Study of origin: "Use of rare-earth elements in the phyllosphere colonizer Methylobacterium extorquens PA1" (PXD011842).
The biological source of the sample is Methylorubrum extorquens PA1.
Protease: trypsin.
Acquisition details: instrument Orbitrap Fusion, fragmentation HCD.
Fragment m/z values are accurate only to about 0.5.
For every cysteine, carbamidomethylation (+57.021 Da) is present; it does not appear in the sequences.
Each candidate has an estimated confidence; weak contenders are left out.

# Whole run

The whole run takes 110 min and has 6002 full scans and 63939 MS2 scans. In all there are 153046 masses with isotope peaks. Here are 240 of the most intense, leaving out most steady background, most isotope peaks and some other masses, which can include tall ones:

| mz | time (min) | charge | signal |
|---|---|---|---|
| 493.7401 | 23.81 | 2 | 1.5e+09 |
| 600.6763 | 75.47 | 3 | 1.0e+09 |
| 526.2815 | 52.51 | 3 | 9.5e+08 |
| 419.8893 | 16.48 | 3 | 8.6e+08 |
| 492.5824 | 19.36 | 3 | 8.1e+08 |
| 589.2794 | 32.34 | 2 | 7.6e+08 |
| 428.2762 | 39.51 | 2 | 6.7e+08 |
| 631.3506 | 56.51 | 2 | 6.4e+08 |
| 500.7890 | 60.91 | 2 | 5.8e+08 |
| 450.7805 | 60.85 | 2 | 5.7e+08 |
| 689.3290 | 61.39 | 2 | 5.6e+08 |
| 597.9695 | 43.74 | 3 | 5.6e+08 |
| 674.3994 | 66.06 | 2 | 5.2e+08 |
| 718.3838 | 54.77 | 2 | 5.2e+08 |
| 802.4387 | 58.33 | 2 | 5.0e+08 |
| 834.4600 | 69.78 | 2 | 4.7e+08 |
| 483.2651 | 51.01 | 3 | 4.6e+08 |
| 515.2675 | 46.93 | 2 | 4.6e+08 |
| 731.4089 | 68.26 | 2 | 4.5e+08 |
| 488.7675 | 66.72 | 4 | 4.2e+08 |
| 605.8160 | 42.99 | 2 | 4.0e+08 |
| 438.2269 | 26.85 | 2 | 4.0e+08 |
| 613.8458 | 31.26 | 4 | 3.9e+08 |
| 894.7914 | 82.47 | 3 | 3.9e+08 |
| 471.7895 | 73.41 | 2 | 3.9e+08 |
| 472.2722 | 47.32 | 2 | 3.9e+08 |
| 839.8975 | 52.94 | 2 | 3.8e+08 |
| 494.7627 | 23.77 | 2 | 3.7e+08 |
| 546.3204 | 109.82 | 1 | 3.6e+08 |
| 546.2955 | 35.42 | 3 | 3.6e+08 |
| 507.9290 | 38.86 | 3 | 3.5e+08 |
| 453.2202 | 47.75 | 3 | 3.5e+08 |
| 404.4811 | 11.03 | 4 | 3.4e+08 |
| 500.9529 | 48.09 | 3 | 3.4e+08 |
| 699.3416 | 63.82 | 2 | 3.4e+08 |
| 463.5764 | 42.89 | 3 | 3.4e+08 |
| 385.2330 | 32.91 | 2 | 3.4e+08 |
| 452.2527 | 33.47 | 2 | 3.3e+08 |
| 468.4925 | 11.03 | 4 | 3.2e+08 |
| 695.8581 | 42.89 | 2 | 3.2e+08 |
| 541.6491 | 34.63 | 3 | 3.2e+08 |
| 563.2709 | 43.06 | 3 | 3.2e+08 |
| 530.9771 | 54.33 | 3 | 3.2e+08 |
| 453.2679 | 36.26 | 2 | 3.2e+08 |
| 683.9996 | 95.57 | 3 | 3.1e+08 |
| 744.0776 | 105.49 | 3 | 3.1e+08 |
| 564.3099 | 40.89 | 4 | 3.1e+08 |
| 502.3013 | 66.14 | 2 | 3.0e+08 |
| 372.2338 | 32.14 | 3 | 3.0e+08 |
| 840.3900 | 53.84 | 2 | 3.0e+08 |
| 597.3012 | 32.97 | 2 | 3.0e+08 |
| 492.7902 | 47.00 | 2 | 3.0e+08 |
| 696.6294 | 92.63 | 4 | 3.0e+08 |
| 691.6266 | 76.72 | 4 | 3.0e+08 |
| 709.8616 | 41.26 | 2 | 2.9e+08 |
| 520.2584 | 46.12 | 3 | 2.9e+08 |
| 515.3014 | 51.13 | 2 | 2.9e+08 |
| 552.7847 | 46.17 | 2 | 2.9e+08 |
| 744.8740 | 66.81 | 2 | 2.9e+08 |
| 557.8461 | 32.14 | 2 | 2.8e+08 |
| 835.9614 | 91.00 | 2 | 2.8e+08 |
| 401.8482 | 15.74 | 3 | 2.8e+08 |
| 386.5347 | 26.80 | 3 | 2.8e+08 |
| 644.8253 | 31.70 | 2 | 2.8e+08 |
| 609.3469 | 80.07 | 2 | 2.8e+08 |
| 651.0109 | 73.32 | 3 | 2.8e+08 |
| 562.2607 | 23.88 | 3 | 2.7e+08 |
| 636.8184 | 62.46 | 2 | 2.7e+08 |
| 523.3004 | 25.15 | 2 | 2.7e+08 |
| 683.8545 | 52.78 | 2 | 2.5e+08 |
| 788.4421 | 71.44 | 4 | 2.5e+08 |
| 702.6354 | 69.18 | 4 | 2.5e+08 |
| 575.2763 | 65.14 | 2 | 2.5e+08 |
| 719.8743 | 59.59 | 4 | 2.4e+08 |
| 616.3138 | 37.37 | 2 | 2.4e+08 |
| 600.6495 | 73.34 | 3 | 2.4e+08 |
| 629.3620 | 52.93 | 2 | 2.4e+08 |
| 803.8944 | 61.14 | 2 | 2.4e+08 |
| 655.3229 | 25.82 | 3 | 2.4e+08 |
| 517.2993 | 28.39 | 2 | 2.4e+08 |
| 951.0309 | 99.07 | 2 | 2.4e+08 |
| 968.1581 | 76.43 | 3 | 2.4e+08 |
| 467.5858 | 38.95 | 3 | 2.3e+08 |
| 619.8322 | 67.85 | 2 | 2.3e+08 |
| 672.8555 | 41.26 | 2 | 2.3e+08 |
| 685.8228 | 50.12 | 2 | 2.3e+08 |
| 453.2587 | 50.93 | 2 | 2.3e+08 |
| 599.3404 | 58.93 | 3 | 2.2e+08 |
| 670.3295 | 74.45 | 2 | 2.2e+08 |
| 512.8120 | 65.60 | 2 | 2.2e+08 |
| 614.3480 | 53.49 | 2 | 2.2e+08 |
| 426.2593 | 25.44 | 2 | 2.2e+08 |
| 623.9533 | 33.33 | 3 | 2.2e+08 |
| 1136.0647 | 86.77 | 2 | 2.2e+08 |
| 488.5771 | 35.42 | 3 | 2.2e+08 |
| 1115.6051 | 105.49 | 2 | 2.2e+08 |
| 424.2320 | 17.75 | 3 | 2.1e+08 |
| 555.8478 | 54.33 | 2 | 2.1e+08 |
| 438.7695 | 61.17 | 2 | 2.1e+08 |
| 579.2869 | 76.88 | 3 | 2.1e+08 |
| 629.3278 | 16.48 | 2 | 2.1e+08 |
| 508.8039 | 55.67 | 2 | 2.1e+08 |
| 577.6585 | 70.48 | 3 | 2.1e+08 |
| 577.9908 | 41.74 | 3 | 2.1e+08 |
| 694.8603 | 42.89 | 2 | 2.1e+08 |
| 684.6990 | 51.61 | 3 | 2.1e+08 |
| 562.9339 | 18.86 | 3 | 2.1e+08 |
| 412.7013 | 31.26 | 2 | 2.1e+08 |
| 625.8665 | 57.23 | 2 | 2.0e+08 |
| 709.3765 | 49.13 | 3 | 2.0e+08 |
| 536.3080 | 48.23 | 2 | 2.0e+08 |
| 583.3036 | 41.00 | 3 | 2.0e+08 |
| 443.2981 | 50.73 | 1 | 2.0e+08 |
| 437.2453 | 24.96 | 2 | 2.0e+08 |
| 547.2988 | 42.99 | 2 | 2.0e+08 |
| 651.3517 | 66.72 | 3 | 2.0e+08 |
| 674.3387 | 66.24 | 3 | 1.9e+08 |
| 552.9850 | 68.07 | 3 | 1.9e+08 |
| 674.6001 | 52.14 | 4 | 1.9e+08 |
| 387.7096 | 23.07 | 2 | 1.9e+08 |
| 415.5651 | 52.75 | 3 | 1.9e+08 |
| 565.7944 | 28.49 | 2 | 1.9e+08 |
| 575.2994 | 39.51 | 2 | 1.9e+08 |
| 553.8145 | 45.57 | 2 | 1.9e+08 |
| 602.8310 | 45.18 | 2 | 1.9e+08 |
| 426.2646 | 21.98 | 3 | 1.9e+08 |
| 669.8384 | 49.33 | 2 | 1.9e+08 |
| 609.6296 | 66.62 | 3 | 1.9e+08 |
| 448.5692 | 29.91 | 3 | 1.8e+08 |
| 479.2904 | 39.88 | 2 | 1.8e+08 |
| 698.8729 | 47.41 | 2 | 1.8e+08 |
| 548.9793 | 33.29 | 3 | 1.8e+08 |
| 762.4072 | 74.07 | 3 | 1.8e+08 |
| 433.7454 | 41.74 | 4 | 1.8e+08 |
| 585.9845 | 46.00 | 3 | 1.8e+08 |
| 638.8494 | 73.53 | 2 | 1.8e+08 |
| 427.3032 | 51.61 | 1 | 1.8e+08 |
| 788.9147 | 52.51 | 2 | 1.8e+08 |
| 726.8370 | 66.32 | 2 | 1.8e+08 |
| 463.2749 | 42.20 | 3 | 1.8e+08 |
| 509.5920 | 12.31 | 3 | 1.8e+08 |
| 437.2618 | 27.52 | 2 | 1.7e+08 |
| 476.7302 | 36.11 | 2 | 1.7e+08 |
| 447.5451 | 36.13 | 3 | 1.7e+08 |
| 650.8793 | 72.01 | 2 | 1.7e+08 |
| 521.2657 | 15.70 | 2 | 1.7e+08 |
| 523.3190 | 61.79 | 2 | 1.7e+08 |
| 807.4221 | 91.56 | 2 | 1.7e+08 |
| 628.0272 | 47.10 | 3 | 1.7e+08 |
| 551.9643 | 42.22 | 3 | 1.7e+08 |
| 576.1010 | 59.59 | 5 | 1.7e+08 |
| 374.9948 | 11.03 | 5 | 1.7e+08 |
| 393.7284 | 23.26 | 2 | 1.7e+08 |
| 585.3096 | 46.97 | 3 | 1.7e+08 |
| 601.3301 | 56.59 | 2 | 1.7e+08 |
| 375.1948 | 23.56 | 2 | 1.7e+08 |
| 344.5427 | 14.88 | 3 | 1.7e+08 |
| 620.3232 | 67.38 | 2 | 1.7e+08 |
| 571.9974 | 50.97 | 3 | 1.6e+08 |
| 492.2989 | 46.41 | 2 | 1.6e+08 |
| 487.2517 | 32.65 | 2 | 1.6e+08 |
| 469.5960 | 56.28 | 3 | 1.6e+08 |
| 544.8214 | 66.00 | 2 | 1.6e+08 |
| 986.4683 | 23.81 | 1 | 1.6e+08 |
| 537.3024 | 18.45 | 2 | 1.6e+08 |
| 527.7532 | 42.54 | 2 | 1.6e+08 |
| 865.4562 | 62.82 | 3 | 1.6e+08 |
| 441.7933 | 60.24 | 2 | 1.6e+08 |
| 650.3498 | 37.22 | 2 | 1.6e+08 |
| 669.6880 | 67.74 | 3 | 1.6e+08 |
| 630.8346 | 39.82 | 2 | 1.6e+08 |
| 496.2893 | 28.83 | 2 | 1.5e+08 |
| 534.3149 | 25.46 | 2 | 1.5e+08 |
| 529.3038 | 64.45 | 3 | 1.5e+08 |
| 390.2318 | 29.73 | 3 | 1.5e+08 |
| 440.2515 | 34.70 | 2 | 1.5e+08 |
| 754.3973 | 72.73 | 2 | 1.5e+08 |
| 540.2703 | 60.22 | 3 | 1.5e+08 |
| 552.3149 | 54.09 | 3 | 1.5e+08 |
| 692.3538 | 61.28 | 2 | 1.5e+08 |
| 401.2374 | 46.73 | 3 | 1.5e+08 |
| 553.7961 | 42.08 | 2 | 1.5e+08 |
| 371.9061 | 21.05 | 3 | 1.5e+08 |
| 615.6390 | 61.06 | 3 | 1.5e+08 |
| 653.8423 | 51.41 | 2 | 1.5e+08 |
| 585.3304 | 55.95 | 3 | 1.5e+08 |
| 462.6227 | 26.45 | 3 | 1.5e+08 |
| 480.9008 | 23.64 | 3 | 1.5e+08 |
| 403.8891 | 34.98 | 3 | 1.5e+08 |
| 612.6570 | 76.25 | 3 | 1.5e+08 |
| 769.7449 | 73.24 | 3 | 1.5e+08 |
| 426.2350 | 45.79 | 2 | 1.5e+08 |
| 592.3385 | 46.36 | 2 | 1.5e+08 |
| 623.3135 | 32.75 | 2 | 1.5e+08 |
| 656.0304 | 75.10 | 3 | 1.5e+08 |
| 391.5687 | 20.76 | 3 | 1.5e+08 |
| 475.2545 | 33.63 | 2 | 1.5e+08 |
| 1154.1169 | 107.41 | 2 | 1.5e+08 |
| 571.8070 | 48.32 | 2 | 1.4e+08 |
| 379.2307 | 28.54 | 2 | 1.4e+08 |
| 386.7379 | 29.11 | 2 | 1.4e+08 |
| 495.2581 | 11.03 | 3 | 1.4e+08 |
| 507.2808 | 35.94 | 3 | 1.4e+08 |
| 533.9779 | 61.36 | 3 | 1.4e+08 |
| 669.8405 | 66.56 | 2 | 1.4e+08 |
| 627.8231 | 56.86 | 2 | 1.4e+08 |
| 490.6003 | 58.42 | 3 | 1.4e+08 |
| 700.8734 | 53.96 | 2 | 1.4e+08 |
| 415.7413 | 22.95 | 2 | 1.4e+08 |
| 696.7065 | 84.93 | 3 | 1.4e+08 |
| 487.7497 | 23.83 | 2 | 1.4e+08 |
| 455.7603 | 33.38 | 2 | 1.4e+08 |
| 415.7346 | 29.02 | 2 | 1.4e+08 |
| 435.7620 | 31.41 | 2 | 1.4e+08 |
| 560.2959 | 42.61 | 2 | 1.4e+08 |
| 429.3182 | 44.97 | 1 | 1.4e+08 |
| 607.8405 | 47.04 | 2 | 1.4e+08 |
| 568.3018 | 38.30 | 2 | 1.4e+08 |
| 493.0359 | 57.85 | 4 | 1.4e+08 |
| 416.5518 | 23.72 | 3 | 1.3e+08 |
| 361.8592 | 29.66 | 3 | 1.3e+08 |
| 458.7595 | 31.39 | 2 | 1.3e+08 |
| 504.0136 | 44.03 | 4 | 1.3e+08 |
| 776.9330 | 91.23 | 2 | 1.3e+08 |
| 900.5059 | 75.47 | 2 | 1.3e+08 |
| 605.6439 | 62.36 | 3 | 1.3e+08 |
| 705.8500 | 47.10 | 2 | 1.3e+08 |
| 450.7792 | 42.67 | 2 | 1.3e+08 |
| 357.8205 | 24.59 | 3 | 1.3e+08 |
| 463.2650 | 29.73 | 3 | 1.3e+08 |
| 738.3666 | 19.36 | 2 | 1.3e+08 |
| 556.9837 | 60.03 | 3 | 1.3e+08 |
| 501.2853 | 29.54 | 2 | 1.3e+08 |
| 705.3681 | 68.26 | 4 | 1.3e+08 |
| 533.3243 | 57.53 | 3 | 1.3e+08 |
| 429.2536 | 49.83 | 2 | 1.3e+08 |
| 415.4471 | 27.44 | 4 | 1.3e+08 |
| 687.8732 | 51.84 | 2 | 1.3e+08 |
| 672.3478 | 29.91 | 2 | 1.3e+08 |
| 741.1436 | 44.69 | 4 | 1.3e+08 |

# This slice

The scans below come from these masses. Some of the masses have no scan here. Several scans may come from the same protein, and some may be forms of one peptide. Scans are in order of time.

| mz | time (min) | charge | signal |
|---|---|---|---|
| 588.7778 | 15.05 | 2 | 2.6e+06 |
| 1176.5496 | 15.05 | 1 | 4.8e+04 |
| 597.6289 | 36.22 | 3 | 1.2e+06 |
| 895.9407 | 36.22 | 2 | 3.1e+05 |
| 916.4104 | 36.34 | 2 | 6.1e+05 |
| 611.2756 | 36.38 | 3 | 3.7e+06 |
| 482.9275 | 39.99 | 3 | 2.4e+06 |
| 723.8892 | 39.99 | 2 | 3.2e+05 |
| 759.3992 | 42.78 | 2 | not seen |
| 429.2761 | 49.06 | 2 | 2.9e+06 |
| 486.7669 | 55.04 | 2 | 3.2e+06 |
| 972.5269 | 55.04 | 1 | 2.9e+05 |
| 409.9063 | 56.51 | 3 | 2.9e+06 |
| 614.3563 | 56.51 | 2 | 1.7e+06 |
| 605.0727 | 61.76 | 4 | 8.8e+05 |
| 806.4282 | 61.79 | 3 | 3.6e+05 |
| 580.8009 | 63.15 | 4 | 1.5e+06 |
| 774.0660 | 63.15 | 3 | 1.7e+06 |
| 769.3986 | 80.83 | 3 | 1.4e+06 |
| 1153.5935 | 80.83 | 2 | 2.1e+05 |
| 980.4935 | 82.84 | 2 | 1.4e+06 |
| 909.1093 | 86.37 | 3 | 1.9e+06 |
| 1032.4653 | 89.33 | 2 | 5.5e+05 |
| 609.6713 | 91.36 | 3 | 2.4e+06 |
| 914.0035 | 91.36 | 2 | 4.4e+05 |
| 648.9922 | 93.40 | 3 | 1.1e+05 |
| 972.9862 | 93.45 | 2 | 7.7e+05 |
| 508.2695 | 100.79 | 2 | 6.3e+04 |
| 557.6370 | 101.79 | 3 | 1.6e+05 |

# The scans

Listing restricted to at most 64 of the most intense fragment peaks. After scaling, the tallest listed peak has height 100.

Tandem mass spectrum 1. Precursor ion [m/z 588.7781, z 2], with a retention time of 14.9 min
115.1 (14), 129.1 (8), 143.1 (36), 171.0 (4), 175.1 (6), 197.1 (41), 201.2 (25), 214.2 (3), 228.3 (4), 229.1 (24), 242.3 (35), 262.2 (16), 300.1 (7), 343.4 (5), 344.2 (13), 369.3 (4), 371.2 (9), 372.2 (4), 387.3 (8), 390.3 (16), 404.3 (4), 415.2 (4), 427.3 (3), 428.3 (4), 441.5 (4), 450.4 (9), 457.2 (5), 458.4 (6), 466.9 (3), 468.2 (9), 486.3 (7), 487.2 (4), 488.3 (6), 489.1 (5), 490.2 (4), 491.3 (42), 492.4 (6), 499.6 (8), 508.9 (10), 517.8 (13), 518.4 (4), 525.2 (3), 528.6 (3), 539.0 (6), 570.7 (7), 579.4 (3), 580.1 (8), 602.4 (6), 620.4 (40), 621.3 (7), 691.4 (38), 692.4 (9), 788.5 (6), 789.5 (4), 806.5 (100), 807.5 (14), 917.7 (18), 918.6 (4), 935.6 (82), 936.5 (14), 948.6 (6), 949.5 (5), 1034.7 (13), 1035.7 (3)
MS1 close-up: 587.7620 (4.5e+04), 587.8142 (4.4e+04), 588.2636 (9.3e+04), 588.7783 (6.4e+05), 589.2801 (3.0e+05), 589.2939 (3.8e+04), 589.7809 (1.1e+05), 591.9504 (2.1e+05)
Marked peaks: 115.1 a2, 143.1 b2, 175.1 y1, 214.2 a3, 242.3 b3, 262.2 y2, 343.4 a4, 371.2 b4, 390.3 y3, 458.4 a5, 468.2 y8²⁺ or b5-H2O, 486.3 b5, 491.3 y4, 492.4 y4+i, 508.9 y9-H2O²⁺, 517.8 y9²⁺, 602.4 y5-H2O, 620.4 y5, 621.3 y5+i, 691.4 y6, 692.4 y6+i, 788.5 y7-H2O, 806.5 y7, 807.5 y7+i, 935.6 y8, 936.5 y8+i, 1034.7 y9, 1035.7 y9+i
Leading candidate: AAVEDAETQSR (confidence 0.99)

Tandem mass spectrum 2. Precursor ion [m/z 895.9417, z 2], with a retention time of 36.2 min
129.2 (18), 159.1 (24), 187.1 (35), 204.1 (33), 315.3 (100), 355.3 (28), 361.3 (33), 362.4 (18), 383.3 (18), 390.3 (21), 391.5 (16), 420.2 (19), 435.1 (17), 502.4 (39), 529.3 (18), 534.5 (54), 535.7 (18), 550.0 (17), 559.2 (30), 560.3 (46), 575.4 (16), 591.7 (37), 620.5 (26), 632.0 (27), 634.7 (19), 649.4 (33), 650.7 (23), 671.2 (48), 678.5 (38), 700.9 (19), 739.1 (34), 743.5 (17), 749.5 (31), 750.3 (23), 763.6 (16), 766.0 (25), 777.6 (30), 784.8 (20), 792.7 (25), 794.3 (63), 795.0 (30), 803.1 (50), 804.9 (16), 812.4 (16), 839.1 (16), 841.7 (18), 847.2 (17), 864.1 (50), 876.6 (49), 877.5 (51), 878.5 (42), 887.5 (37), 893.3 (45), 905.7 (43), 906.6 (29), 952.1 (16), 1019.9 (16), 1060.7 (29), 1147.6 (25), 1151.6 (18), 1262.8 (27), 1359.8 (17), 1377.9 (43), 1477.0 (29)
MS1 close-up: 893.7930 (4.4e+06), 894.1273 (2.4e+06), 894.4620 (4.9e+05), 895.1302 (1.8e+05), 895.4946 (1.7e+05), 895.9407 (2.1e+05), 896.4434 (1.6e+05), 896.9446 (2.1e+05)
Marked peaks: 129.2 y1-H2O, 159.1 a2, 187.1 b2, 204.1 y2, 315.3 b3, 390.3 y4, 529.3 b5, 534.5 y6, 632.0 y13²⁺, 649.4 y7, 739.1 y15²⁺, 777.6 y8, 803.1 y16²⁺, 876.6 y9, 1060.7 y11, 1147.6 y12, 1262.8 y13, 1359.8 y14-H2O, 1377.9 y14, 1477.0 y15
Leading candidate: SVQVDDSAIVKDGSGEGK (confidence 0.99)

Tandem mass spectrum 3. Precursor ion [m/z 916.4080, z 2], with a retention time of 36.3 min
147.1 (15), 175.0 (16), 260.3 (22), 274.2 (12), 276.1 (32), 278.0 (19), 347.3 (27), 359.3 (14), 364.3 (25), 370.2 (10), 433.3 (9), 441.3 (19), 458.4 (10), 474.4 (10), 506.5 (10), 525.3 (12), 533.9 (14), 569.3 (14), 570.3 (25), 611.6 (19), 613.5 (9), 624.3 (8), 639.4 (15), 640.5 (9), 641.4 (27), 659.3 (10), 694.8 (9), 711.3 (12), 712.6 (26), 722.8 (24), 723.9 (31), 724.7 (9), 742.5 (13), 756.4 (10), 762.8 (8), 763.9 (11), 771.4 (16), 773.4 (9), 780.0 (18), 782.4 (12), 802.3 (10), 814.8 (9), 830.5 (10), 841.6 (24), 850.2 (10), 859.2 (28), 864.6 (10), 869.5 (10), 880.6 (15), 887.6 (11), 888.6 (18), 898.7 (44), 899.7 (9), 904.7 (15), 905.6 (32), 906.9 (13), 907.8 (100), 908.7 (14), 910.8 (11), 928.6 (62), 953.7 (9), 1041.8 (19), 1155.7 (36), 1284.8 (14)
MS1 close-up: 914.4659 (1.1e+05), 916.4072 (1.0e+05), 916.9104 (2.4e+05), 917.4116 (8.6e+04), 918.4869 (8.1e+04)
Marked peaks: 147.1 y1, 260.3 y2, 274.2 b3, 359.3 y3, 370.2 b4-H2O, 474.4 y4, 611.6 y5, 659.3 b6-H2O, 712.6 y6, 773.4 b7-H2O, 780.0 y13²⁺, 830.5 y14²⁺, 841.6 y7, 859.2 y15²⁺, 907.8 parent-H2O²⁺, 928.6 y8, 1041.8 y9, 1155.7 y10, 1284.8 y11
Leading candidate: DGTNCENLSETHDVIK (confidence 0.99)

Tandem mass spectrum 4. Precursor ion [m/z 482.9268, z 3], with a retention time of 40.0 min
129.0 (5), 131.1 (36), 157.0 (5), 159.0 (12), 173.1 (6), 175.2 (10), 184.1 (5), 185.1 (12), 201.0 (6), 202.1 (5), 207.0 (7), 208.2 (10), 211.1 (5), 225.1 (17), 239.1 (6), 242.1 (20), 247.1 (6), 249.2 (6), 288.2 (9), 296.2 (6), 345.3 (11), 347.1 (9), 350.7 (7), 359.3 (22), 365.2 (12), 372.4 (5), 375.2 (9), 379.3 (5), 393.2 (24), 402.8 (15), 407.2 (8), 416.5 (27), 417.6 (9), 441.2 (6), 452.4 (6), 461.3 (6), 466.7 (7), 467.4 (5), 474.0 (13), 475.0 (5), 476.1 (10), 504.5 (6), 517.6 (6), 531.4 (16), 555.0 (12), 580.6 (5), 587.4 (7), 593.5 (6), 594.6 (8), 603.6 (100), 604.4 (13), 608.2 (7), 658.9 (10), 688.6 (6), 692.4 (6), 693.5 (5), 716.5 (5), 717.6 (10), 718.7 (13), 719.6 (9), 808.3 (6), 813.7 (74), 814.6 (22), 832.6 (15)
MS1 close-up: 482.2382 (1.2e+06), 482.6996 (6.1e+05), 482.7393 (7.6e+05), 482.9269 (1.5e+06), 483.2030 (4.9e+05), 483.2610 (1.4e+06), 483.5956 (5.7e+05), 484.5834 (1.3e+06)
Marked peaks: 175.2 y1, 225.1 b2-NH3, 242.1 b2, 345.3 y3, 379.3 b4-NH3, 402.8 y11³⁺, 407.2 y7²⁺, 476.1 y8²⁺, 555.0 y10²⁺, 587.4 y5, 603.6 y11²⁺, 716.5 y6, 813.7 y7, 814.6 y7+i
Leading candidate: LQPGTHPEIEIGR (confidence 0.99)

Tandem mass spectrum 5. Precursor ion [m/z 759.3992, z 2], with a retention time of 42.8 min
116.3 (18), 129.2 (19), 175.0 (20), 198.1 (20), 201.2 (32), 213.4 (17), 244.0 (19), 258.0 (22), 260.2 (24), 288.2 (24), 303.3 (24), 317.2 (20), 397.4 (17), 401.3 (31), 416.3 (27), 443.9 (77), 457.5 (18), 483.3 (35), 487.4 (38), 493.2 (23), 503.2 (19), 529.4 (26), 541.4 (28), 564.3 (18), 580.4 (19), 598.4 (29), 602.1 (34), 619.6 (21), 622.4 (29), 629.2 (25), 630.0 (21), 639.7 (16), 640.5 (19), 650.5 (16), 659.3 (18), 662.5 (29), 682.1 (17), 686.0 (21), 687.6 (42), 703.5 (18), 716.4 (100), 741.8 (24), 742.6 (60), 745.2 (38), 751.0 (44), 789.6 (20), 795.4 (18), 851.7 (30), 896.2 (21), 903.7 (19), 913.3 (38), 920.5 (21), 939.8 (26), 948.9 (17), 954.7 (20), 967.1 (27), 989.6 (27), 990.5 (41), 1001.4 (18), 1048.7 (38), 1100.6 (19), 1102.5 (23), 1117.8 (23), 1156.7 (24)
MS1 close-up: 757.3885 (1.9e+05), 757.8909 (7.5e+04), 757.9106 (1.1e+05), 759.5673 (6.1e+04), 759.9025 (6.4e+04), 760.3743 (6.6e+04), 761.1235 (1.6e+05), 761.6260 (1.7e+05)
Marked peaks: 201.2 b2, 303.3 y3, 401.3 b4, 416.3 y4, 487.4 y5, 529.4 b5, 598.4 b6-H2O, 687.6 y7, 989.6 y10, 1102.5 b11, 1117.8 y11
Leading candidate: LSAEQSNTSIAIGAR (confidence 0.99)

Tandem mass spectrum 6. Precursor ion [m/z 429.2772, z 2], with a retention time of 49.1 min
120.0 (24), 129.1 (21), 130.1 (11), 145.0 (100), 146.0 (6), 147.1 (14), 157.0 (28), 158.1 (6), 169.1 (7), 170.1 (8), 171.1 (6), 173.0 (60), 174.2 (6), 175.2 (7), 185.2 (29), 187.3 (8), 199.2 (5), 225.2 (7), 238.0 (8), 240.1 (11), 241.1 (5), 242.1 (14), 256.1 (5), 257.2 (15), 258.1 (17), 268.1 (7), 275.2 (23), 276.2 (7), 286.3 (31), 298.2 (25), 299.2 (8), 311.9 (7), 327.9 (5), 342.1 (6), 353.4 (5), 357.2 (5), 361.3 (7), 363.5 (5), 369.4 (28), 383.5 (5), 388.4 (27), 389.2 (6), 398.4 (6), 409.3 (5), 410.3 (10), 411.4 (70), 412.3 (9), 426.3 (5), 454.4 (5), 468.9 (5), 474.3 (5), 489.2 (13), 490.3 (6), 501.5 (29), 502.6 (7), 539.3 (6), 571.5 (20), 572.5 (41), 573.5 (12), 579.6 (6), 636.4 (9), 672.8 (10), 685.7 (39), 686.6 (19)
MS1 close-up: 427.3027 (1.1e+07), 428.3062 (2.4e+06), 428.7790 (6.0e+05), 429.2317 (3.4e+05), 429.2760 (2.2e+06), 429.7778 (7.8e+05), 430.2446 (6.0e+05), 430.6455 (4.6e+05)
Marked peaks: 145.0 a2, 147.1 y1, 173.0 b2, 257.2 y2-H2O, 258.1 a3 or y2-NH3, 275.2 y2, 286.3 b3, 357.2 b4, 388.4 y3, 501.5 y4, 502.6 y4+i, 572.5 y5, 573.5 y5+i, 685.7 y6, 686.6 y6+i
Leading candidate: TALALLQK (confidence 0.99)

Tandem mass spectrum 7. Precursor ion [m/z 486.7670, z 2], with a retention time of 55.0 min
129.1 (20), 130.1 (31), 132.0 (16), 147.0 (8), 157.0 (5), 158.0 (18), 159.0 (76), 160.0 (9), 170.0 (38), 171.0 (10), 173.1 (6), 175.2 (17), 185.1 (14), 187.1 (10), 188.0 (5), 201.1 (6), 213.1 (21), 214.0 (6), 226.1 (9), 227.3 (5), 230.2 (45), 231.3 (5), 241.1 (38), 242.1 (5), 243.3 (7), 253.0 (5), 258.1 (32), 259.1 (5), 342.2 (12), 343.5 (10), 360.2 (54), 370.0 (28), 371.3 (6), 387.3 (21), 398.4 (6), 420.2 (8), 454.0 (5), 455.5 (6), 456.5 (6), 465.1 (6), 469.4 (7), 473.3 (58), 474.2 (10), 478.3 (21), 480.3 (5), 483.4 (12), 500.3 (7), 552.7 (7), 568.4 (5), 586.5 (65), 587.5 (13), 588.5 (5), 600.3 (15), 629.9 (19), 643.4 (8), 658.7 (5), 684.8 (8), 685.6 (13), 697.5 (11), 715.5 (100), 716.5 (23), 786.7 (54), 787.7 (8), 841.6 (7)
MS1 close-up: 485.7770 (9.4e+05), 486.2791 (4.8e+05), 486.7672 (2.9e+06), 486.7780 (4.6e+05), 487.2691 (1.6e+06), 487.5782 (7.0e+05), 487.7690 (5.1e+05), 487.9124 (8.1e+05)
Marked peaks: 175.2 y1, 230.2 a2, 258.1 b2, 342.2 y3-H2O, 360.2 y3, 387.3 b3, 473.3 y4, 474.2 y4+i, 500.3 b4, 568.4 y5-H2O, 586.5 y5, 587.5 y5+i, 715.5 y6, 716.5 y6+i, 786.7 y7, 787.7 y7+i
Leading candidate: WAELLGQR (confidence 0.99)

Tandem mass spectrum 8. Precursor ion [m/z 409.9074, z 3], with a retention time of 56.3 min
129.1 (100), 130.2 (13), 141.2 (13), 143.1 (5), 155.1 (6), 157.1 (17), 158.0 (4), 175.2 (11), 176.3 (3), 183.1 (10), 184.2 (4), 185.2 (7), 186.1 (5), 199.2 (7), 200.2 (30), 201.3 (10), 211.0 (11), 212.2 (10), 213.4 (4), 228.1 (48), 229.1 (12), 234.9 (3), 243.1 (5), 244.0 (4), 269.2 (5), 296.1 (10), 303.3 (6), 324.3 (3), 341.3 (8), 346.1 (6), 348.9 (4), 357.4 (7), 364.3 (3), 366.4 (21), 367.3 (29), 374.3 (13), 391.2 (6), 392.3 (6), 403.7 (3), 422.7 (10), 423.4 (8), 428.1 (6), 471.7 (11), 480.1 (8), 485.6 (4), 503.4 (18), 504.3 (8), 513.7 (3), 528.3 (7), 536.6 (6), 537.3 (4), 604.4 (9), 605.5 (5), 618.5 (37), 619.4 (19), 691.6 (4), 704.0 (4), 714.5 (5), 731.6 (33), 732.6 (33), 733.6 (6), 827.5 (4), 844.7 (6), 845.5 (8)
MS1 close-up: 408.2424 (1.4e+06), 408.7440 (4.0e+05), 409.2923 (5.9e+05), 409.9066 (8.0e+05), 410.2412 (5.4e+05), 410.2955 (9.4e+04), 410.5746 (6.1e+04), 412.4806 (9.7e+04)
Marked peaks: 129.1 a2, 157.1 b2 or y1-H2O, 175.2 y1, 303.3 y2, 366.4 y6²⁺, 367.3 b4-NH3, 374.3 y3, 422.7 y7²⁺, 480.1 y8²⁺, 503.4 y4, 504.3 y4+i, 536.6 y9²⁺, 618.5 y5, 619.4 y5+i, 731.6 y6, 844.7 y7
Leading candidate: GVLNILDEAKR (confidence 0.99)

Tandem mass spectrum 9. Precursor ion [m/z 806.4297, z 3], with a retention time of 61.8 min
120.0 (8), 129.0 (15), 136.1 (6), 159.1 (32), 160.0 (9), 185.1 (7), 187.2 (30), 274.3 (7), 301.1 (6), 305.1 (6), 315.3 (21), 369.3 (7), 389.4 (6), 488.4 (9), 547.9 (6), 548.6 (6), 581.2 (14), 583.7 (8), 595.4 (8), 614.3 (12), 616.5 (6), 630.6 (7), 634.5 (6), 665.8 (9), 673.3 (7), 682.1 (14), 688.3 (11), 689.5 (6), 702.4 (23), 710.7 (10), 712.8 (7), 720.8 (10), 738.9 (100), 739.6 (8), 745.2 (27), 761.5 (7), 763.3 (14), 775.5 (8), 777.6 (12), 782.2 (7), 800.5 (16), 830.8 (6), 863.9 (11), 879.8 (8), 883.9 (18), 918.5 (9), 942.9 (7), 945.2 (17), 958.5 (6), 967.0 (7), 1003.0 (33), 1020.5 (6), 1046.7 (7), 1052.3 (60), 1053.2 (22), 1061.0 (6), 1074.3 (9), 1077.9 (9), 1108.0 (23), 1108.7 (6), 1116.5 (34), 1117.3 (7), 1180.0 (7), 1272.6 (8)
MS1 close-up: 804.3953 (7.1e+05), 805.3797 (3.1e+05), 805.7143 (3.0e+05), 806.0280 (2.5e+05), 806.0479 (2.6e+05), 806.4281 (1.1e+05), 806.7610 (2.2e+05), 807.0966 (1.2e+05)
Compared with scan 2, this peptide measures about 626.40 Da heavier. Shared peaks include that scan's b2 and b3. Shifted by that mass, divided by the ion's charge: scan 2's y13²⁺ to 945.2 (y18²⁺ here), y15²⁺ to 1052.3 (y20²⁺ here), y16²⁺ to 1116.5 (y21²⁺ here).
Marked peaks: 120.0 F immonium, 159.1 a2, 187.2 b2, 315.3 b3, 581.2 y11²⁺, 630.6 y18³⁺, 702.4 y13²⁺, 720.8 b15-H2O²⁺, 777.6 y22³⁺, 800.5 parent-H2O³⁺, 945.2 y18²⁺, 1003.0 y19²⁺, 1052.3 y20²⁺, 1116.5 y21²⁺
Leading candidate: SVQVDDSAIVKDGSGEGKFLLPR (confidence 0.90)

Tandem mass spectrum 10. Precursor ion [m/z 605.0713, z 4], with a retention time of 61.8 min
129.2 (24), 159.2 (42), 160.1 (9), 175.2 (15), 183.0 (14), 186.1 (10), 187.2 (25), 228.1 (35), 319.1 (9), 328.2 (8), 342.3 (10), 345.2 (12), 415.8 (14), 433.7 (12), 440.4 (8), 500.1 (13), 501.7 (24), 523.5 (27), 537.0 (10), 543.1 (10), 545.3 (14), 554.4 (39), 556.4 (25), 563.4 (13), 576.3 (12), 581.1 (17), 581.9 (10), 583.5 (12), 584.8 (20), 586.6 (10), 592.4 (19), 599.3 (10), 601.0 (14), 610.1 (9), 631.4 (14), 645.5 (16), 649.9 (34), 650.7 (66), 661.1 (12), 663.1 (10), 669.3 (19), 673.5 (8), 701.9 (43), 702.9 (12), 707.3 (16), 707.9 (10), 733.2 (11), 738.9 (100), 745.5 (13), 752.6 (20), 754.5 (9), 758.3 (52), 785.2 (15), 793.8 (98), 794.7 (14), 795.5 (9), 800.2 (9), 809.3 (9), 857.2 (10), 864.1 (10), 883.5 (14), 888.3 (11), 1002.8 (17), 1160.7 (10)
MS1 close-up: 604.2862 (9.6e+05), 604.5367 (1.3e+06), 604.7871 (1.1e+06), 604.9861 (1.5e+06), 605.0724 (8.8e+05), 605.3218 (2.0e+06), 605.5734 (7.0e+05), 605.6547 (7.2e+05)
The same neutral mass as scan 9, in a different charge state and at about the same time. The peaks in common include that scan's b2, y11²⁺ and y19²⁺.
Marked peaks: 159.2 a2, 175.2 y1, 187.2 b2, 415.8 y7²⁺, 581.1 y11²⁺, 601.0 parent-H2O⁴⁺, 645.5 y5, 1002.8 y19²⁺, 1160.7 y11
Leading candidate: SVQVDDSAIVKDGSGEGKFLLPR (confidence 0.90)

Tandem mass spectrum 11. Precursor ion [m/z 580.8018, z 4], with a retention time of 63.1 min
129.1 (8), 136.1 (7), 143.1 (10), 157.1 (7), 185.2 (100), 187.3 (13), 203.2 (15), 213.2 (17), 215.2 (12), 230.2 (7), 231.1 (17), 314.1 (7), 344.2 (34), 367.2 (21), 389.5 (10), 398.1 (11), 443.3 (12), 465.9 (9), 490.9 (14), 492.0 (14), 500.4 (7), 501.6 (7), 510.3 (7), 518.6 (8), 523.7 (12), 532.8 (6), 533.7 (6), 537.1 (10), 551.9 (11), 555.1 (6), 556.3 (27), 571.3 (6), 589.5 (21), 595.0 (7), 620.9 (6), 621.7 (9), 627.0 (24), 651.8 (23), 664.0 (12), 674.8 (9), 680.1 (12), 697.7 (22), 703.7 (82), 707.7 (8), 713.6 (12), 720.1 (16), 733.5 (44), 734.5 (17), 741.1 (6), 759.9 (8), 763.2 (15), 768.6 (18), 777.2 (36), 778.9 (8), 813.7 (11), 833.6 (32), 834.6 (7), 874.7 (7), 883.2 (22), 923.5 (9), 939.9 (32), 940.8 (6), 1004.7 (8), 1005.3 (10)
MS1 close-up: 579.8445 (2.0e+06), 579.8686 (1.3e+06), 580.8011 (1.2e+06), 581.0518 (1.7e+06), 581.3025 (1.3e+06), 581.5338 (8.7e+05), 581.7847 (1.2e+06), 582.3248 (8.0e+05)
Marked peaks: 157.1 y1-H2O, 185.2 a2, 213.2 b2, 314.1 b3, 367.2 y5²⁺, 443.3 b4, 510.3 b9²⁺, 518.6 y12³⁺, 551.9 b10-H2O²⁺, 556.3 b5 or y13³⁺, 627.0 y15³⁺, 651.8 y10²⁺, 703.7 y17³⁺, 720.1 y11²⁺, 733.5 y5, 734.5 y5+i, 768.6 b7, 777.2 y12²⁺, 833.6 y13²⁺, 883.2 y14²⁺, 939.9 y15²⁺
Leading candidate: VITELVINHTSDQHPWFQR (confidence 0.99)

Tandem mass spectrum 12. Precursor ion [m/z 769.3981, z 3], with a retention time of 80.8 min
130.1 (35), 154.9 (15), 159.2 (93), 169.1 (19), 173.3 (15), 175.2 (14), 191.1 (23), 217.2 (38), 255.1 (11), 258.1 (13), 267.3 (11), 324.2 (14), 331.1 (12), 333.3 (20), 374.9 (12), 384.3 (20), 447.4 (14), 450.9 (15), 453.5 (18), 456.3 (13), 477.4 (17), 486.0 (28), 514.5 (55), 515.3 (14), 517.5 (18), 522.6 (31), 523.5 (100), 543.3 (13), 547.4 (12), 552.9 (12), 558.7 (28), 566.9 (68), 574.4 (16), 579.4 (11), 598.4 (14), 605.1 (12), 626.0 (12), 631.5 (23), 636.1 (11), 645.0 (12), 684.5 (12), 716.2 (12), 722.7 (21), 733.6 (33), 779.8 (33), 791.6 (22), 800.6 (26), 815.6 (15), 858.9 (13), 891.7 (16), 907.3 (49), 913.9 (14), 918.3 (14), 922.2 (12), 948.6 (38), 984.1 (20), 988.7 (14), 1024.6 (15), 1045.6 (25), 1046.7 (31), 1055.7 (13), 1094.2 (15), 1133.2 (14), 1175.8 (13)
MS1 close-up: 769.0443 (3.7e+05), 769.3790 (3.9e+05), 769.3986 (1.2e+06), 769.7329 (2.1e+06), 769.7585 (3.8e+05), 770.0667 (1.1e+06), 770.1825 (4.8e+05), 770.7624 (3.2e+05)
Marked peaks: 159.2 W immonium, 175.2 y1, 333.3 y3, 514.5 y11-H2O²⁺, 517.5 y5 or b5, 523.5 y11²⁺, 566.9 y12²⁺, 631.5 b12²⁺, 733.6 y7, 891.7 y9, 922.2 b19-H2O²⁺, 948.6 y10, 988.7 b10, 1045.6 y11
Leading candidate: AFKGLDAITAWSPGSASEALASR (confidence 0.90)

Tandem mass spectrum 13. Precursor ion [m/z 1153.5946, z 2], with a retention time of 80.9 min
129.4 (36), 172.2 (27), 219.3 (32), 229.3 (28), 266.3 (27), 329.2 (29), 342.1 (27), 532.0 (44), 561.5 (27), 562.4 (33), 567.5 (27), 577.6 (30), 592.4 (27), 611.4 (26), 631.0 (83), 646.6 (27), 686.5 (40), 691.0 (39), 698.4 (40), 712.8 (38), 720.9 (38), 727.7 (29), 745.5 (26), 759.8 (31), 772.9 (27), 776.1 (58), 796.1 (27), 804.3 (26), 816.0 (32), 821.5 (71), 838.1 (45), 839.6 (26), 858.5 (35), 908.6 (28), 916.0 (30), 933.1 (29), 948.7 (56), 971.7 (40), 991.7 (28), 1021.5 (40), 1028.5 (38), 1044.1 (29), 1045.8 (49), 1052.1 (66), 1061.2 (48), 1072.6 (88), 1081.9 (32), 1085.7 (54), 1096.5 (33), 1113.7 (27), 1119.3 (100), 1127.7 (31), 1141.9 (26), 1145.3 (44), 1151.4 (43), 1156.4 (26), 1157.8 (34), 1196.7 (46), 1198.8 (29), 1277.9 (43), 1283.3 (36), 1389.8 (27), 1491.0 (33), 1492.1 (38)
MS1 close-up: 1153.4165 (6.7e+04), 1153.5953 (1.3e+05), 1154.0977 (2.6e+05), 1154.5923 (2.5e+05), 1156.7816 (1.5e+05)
Marked peaks: 219.3 b2, 329.2 b3-H2O, 646.6 y6, 804.3 y8, 838.1 y17²⁺, 948.7 y10, 1045.8 y11, 1389.8 y14, 1491.0 y15, 1492.1 y15+i
Leading candidate: AFKGLDAITAWSPGSASEALASR (confidence 0.90)

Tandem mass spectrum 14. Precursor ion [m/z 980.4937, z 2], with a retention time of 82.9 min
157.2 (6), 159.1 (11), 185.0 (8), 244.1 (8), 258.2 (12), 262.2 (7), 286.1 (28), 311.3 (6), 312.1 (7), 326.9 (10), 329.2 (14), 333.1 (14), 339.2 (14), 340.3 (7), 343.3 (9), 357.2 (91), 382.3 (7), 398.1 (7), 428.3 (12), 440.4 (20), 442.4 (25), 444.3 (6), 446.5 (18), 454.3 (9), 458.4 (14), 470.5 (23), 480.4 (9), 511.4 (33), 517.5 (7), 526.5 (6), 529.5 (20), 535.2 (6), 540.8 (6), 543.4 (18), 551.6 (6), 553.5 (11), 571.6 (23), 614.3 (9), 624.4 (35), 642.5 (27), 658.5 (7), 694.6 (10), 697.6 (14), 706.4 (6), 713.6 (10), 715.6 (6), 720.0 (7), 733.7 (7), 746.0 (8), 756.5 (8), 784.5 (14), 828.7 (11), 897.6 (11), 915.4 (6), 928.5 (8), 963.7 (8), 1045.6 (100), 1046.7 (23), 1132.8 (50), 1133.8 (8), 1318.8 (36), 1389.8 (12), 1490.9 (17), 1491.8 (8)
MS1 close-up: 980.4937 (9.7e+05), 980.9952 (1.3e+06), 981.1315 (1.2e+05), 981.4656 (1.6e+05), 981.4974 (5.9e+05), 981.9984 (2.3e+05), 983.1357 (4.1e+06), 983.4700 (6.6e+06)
Compared with scan 12, the neutral mass is about 346.20 Da lighter. Recurring here: that scan's y3, y7 and y11. Shifted by that mass: that scan's b10 to 642.5 (b7 here).
Marked peaks: 157.2 y1-H2O, 159.1 W immonium, 258.2 a3, 262.2 y2, 286.1 b3, 329.2 a4, 333.1 y3, 339.2 b4-H2O, 357.2 b4, 442.4 a5, 446.5 y4, 470.5 b5, 517.5 y5, 543.4 a6, 553.5 b6-H2O, 571.6 b6, 624.4 b7-H2O, 642.5 b7, 715.6 y7-H2O, 733.7 y7, 746.0 y15²⁺, 828.7 b8, 897.6 b9-H2O, 915.4 b9, 1045.6 y11, 1046.7 y11+i, 1132.8 y12, 1133.8 y12+i, 1318.8 y13, 1389.8 y14, 1490.9 y15, 1491.8 y15+i
Leading candidate: GLDAITAWSPGSASEALASR (confidence 0.99)

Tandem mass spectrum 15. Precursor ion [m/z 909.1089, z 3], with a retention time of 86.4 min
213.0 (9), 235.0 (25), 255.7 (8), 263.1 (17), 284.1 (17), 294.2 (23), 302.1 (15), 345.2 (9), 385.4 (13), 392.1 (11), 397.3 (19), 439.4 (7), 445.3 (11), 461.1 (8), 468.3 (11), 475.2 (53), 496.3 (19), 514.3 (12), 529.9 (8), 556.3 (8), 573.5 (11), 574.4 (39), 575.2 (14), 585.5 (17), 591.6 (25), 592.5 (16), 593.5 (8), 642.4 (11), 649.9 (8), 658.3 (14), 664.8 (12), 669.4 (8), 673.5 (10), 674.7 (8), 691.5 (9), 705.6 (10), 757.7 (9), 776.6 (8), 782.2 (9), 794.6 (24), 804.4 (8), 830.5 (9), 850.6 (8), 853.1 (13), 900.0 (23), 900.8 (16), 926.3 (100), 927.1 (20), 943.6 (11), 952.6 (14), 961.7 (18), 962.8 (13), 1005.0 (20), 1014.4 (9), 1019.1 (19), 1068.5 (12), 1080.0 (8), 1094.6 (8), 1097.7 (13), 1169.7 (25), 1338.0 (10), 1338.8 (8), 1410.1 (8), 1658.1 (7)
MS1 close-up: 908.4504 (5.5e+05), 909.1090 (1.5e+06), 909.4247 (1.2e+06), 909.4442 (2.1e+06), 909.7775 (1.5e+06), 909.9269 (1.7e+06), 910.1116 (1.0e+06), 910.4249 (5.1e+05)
Marked peaks: 235.0 a2, 263.1 b2, 392.1 b3, 475.2 b4-H2O, 496.3 y4, 574.4 b5-H2O, 575.2 b5-H2O+i, 585.5 y10²⁺ or y16³⁺, 669.4 y12²⁺, 691.5 b6, 757.7 y6, 776.6 a7, 804.4 b7, 926.3 y17²⁺, 943.6 y8, 952.6 y18-H2O²⁺, 961.7 y18²⁺, 1169.7 y10, 1338.0 y12, 1338.8 y12+i
Leading candidate: DFETVVLAPESEAPAPEDAFNAHLR (confidence 0.99)

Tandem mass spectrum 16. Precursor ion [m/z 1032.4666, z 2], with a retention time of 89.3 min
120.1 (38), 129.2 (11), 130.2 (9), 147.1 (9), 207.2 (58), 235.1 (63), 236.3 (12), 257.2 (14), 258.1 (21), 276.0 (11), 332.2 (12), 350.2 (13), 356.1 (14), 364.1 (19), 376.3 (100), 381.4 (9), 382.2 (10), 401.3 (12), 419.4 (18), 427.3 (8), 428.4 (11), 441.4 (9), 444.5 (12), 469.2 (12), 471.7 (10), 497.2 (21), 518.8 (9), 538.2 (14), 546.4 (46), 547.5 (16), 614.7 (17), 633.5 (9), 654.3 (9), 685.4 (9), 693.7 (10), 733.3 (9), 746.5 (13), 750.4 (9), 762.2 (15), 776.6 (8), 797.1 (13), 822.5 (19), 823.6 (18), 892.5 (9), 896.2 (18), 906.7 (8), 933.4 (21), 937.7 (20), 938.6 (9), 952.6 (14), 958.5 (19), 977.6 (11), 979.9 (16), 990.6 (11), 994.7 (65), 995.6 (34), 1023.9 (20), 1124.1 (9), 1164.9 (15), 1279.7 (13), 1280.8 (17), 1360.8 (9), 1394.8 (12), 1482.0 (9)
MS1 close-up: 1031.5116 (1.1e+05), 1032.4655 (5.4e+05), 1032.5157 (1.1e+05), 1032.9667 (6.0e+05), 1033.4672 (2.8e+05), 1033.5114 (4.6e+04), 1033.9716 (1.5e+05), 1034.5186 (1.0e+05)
Marked peaks: 120.1 F immonium, 129.2 y1-H2O, 147.1 y1, 207.2 a2, 235.1 b2, 257.2 y2-H2O, 376.3 y3, 382.2 b3, 469.2 a4, 497.2 b4, 546.4 y5, 547.5 y5+i, 822.5 y7, 937.7 y8, 938.6 y8+i, 977.6 y9-NH3, 994.7 y9, 995.6 y9+i, 1023.9 parent-H2O²⁺, 1164.9 y11, 1279.7 y12
Leading candidate: SFFDSSNDGIGDFEGLTQK (confidence 0.99)

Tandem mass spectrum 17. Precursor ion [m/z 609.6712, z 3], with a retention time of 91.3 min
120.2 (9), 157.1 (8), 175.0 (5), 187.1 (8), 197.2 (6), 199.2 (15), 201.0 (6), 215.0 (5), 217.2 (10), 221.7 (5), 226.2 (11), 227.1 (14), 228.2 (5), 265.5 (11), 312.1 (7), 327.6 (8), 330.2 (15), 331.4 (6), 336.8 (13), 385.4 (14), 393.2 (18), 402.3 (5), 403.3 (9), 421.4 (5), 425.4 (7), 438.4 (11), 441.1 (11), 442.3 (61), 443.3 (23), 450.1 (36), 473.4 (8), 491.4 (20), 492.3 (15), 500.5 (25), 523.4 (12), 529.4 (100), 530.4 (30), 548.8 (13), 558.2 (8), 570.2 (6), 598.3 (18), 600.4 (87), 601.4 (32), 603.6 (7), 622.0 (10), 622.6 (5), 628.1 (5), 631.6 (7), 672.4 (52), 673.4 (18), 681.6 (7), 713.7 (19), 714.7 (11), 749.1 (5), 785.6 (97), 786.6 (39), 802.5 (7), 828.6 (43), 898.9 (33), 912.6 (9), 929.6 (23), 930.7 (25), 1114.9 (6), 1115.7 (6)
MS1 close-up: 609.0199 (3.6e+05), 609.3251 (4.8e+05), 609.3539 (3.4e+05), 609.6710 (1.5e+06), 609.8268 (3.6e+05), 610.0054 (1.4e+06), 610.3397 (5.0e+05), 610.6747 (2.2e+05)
Marked peaks: 221.7 y4²⁺, 226.2 b2-H2O, 227.1 b2-NH3, 265.5 y5²⁺, 336.8 b6²⁺, 385.4 y3, 425.4 y4-NH3, 442.3 y4, 443.3 y4+i, 450.1 b8²⁺, 491.4 b9-H2O²⁺, 500.5 b9²⁺, 529.4 y5, 530.4 y5+i, 548.8 b10-H2O²⁺, 558.2 b10²⁺, 600.4 y6, 672.4 b6, 673.4 b6+i, 713.7 y7 or b14-NH3²⁺, 785.6 b7, 786.6 b7+i, 828.6 y8, 912.6 y9-NH3, 929.6 y9
Leading candidate: RSEVEALITDLASGPLR (confidence 0.99)

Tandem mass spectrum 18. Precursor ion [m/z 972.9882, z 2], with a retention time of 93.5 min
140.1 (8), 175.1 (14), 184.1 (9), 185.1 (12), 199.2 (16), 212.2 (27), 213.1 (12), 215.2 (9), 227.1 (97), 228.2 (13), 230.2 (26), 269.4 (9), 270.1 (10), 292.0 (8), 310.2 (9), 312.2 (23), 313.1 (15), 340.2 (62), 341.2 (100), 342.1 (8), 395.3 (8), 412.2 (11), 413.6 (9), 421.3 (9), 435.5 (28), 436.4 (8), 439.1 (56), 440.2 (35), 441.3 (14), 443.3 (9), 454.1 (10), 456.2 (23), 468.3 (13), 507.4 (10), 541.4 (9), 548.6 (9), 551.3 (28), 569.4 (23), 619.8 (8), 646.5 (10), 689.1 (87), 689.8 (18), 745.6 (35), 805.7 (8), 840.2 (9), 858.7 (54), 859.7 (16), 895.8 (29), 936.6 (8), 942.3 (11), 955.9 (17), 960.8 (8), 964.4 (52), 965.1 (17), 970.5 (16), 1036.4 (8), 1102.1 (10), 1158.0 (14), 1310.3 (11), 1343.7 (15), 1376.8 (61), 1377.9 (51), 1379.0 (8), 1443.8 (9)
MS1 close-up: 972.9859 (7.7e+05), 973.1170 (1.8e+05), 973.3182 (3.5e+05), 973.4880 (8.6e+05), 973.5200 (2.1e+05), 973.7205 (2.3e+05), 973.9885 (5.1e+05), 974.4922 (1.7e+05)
Marked peaks: 175.1 y1, 212.2 b2-H2O, 230.2 b2, 310.2 b3-NH3, 435.5 y3, 436.4 y3+i, 456.2 b4, 541.4 a5, 551.3 b5-H2O, 569.4 b5, 689.1 y11²⁺, 745.6 y12²⁺, 858.7 y14²⁺, 964.4 parent-H2O²⁺, 1376.8 y11, 1377.9 y11+i
Leading candidate: QTPEIPEGCQWAIFLR (confidence 0.99)

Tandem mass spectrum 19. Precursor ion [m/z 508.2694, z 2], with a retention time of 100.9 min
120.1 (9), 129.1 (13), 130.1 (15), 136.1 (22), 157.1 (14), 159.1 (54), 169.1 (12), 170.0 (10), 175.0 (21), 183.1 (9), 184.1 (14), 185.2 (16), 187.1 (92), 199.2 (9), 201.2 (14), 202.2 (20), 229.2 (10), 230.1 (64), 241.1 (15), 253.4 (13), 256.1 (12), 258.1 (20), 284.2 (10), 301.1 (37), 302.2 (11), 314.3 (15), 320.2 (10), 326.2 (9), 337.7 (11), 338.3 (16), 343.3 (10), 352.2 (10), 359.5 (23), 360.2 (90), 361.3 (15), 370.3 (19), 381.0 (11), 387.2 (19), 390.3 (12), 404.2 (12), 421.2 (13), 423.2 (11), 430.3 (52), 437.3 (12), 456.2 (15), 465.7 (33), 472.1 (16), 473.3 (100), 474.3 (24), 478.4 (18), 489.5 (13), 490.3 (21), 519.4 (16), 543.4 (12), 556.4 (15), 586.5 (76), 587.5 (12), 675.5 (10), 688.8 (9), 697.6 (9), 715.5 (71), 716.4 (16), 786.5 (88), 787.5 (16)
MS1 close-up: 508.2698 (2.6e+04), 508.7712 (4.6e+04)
Against scan 7, this peptide measures about 43.00 Da heavier. Recurring here: scan 7's y1, y3, y4, y5, y6 and y7. Shifted by that mass: scan 7's b2 to 301.1, b3 to 430.3, b4 to 543.4.
Marked peaks: 157.1 y1-H2O, 159.1 W immonium, 175.0 y1, 202.2 a1, 230.1 b1, 301.1 b2, 360.2 y3, 361.3 y3+i, 430.3 b3, 473.3 y4, 474.3 y4+i, 543.4 b4, 586.5 y5, 587.5 y5+i, 715.5 y6, 716.4 y6+i, 786.5 y7, 787.5 y7+i
Leading candidate: (carb)-WAELLGQR (confidence 0.90)

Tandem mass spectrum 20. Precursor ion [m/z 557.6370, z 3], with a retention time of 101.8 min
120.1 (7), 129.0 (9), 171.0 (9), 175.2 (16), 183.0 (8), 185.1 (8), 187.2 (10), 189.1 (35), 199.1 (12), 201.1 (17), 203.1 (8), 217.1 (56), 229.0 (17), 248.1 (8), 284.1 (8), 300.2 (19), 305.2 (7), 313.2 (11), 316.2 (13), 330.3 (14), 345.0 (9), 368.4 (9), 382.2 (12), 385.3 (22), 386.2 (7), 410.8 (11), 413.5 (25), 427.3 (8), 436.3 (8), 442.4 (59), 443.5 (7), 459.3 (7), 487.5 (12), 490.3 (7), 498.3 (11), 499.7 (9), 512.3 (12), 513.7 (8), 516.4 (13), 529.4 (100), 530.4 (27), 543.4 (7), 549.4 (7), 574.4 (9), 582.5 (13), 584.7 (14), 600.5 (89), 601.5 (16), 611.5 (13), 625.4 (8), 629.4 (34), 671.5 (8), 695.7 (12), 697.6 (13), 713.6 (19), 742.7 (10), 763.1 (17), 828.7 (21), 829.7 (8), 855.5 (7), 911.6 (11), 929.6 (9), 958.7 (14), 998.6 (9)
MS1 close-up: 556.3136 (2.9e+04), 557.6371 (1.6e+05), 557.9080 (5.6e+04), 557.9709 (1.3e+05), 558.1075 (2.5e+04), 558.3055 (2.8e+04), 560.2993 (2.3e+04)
Compared with scan 17, this peptide measures about 156.10 Da lighter. Recurring here: scan 17's y3, y4, y5, y6, y8 and y9. Moved by the same mass: that scan's b6 to 516.4 (b5 here), b7 to 629.4 (b6 here).
Marked peaks: 175.2 y1, 189.1 a2, 199.1 b2-H2O, 217.1 b2, 316.2 b3, 368.4 y3-NH3, 385.3 y3, 386.2 y3+i, 413.5 b8-H2O²⁺, 427.3 b4-H2O, 442.4 y4, 443.5 y4+i, 498.3 b5-H2O, 516.4 b5, 529.4 y5, 530.4 y5+i, 600.5 y6, 601.5 y6+i, 611.5 b6-H2O, 629.4 b6, 713.6 y7, 742.7 b7, 828.7 y8, 829.7 y8+i, 929.6 y9, 958.7 b9
Leading candidate: SEVEALITDLASGPLR (confidence 0.99)

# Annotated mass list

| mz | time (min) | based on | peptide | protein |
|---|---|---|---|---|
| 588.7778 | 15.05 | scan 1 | AAVEDAETQSR | treS |
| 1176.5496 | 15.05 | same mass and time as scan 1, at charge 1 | AAVEDAETQSR | treS |
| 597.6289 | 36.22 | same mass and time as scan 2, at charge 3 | SVQVDDSAIVKDGSGEGK | treS |
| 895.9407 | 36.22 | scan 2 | SVQVDDSAIVKDGSGEGK | treS |
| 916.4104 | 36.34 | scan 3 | DGTNCENLSETHDVIK | treS |
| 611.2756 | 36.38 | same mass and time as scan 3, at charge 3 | DGTNCENLSETHDVIK | treS |
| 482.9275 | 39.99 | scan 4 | LQPGTHPEIEIGR | treS |
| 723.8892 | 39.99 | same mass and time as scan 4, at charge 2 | LQPGTHPEIEIGR | treS |
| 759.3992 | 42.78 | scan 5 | LSAEQSNTSIAIGAR | treS |
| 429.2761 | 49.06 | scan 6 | TALALLQK | treS |
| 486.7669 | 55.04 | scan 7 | WAELLGQR | treS |
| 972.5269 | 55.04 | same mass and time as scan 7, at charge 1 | WAELLGQR | treS |
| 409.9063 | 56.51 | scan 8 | GVLNILDEAKR | treS |
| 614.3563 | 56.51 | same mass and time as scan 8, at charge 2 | GVLNILDEAKR | treS |
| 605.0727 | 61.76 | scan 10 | SVQVDDSAIVKDGSGEGKFLLPR | treS |
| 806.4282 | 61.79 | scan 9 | SVQVDDSAIVKDGSGEGKFLLPR | treS |
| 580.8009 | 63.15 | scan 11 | VITELVINHTSDQHPWFQR | treS |
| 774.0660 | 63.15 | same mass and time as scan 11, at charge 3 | VITELVINHTSDQHPWFQR | treS |
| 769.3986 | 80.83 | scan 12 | AFKGLDAITAWSPGSASEALASR | treS |
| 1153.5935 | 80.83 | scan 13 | AFKGLDAITAWSPGSASEALASR | treS |
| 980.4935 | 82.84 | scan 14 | GLDAITAWSPGSASEALASR | treS |
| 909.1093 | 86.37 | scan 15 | DFETVVLAPESEAPAPEDAFNAHLR | treS |
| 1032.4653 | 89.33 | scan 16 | SFFDSSNDGIGDFEGLTQK | treS |
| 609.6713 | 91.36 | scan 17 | RSEVEALITDLASGPLR | treS |
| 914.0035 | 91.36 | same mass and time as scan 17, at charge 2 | RSEVEALITDLASGPLR | treS |
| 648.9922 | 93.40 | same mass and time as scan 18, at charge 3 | QTPEIPEGCQWAIFLR | treS |
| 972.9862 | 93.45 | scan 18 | QTPEIPEGCQWAIFLR | treS |
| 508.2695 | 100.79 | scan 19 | (carb)-WAELLGQR | treS |
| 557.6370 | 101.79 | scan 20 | SEVEALITDLASGPLR | treS |

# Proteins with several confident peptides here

- Scans 1, 2, 3, 4, 5, 6, 7, 8, 9, 10, 11, 12, 13, 14, 15, 16, 17, 18, 19 and 20: 17 peptides of Maltokinase (treS, A0A1S1P8L9, Methylorubrum extorquens). These scans cover residues 22-40, 99-117, 214-229, 295-310, 606-628, 725-739, 748-760, 788-795, 814-846, 887-926, 1032-1042 and 1073-1083 of its 1088 residues.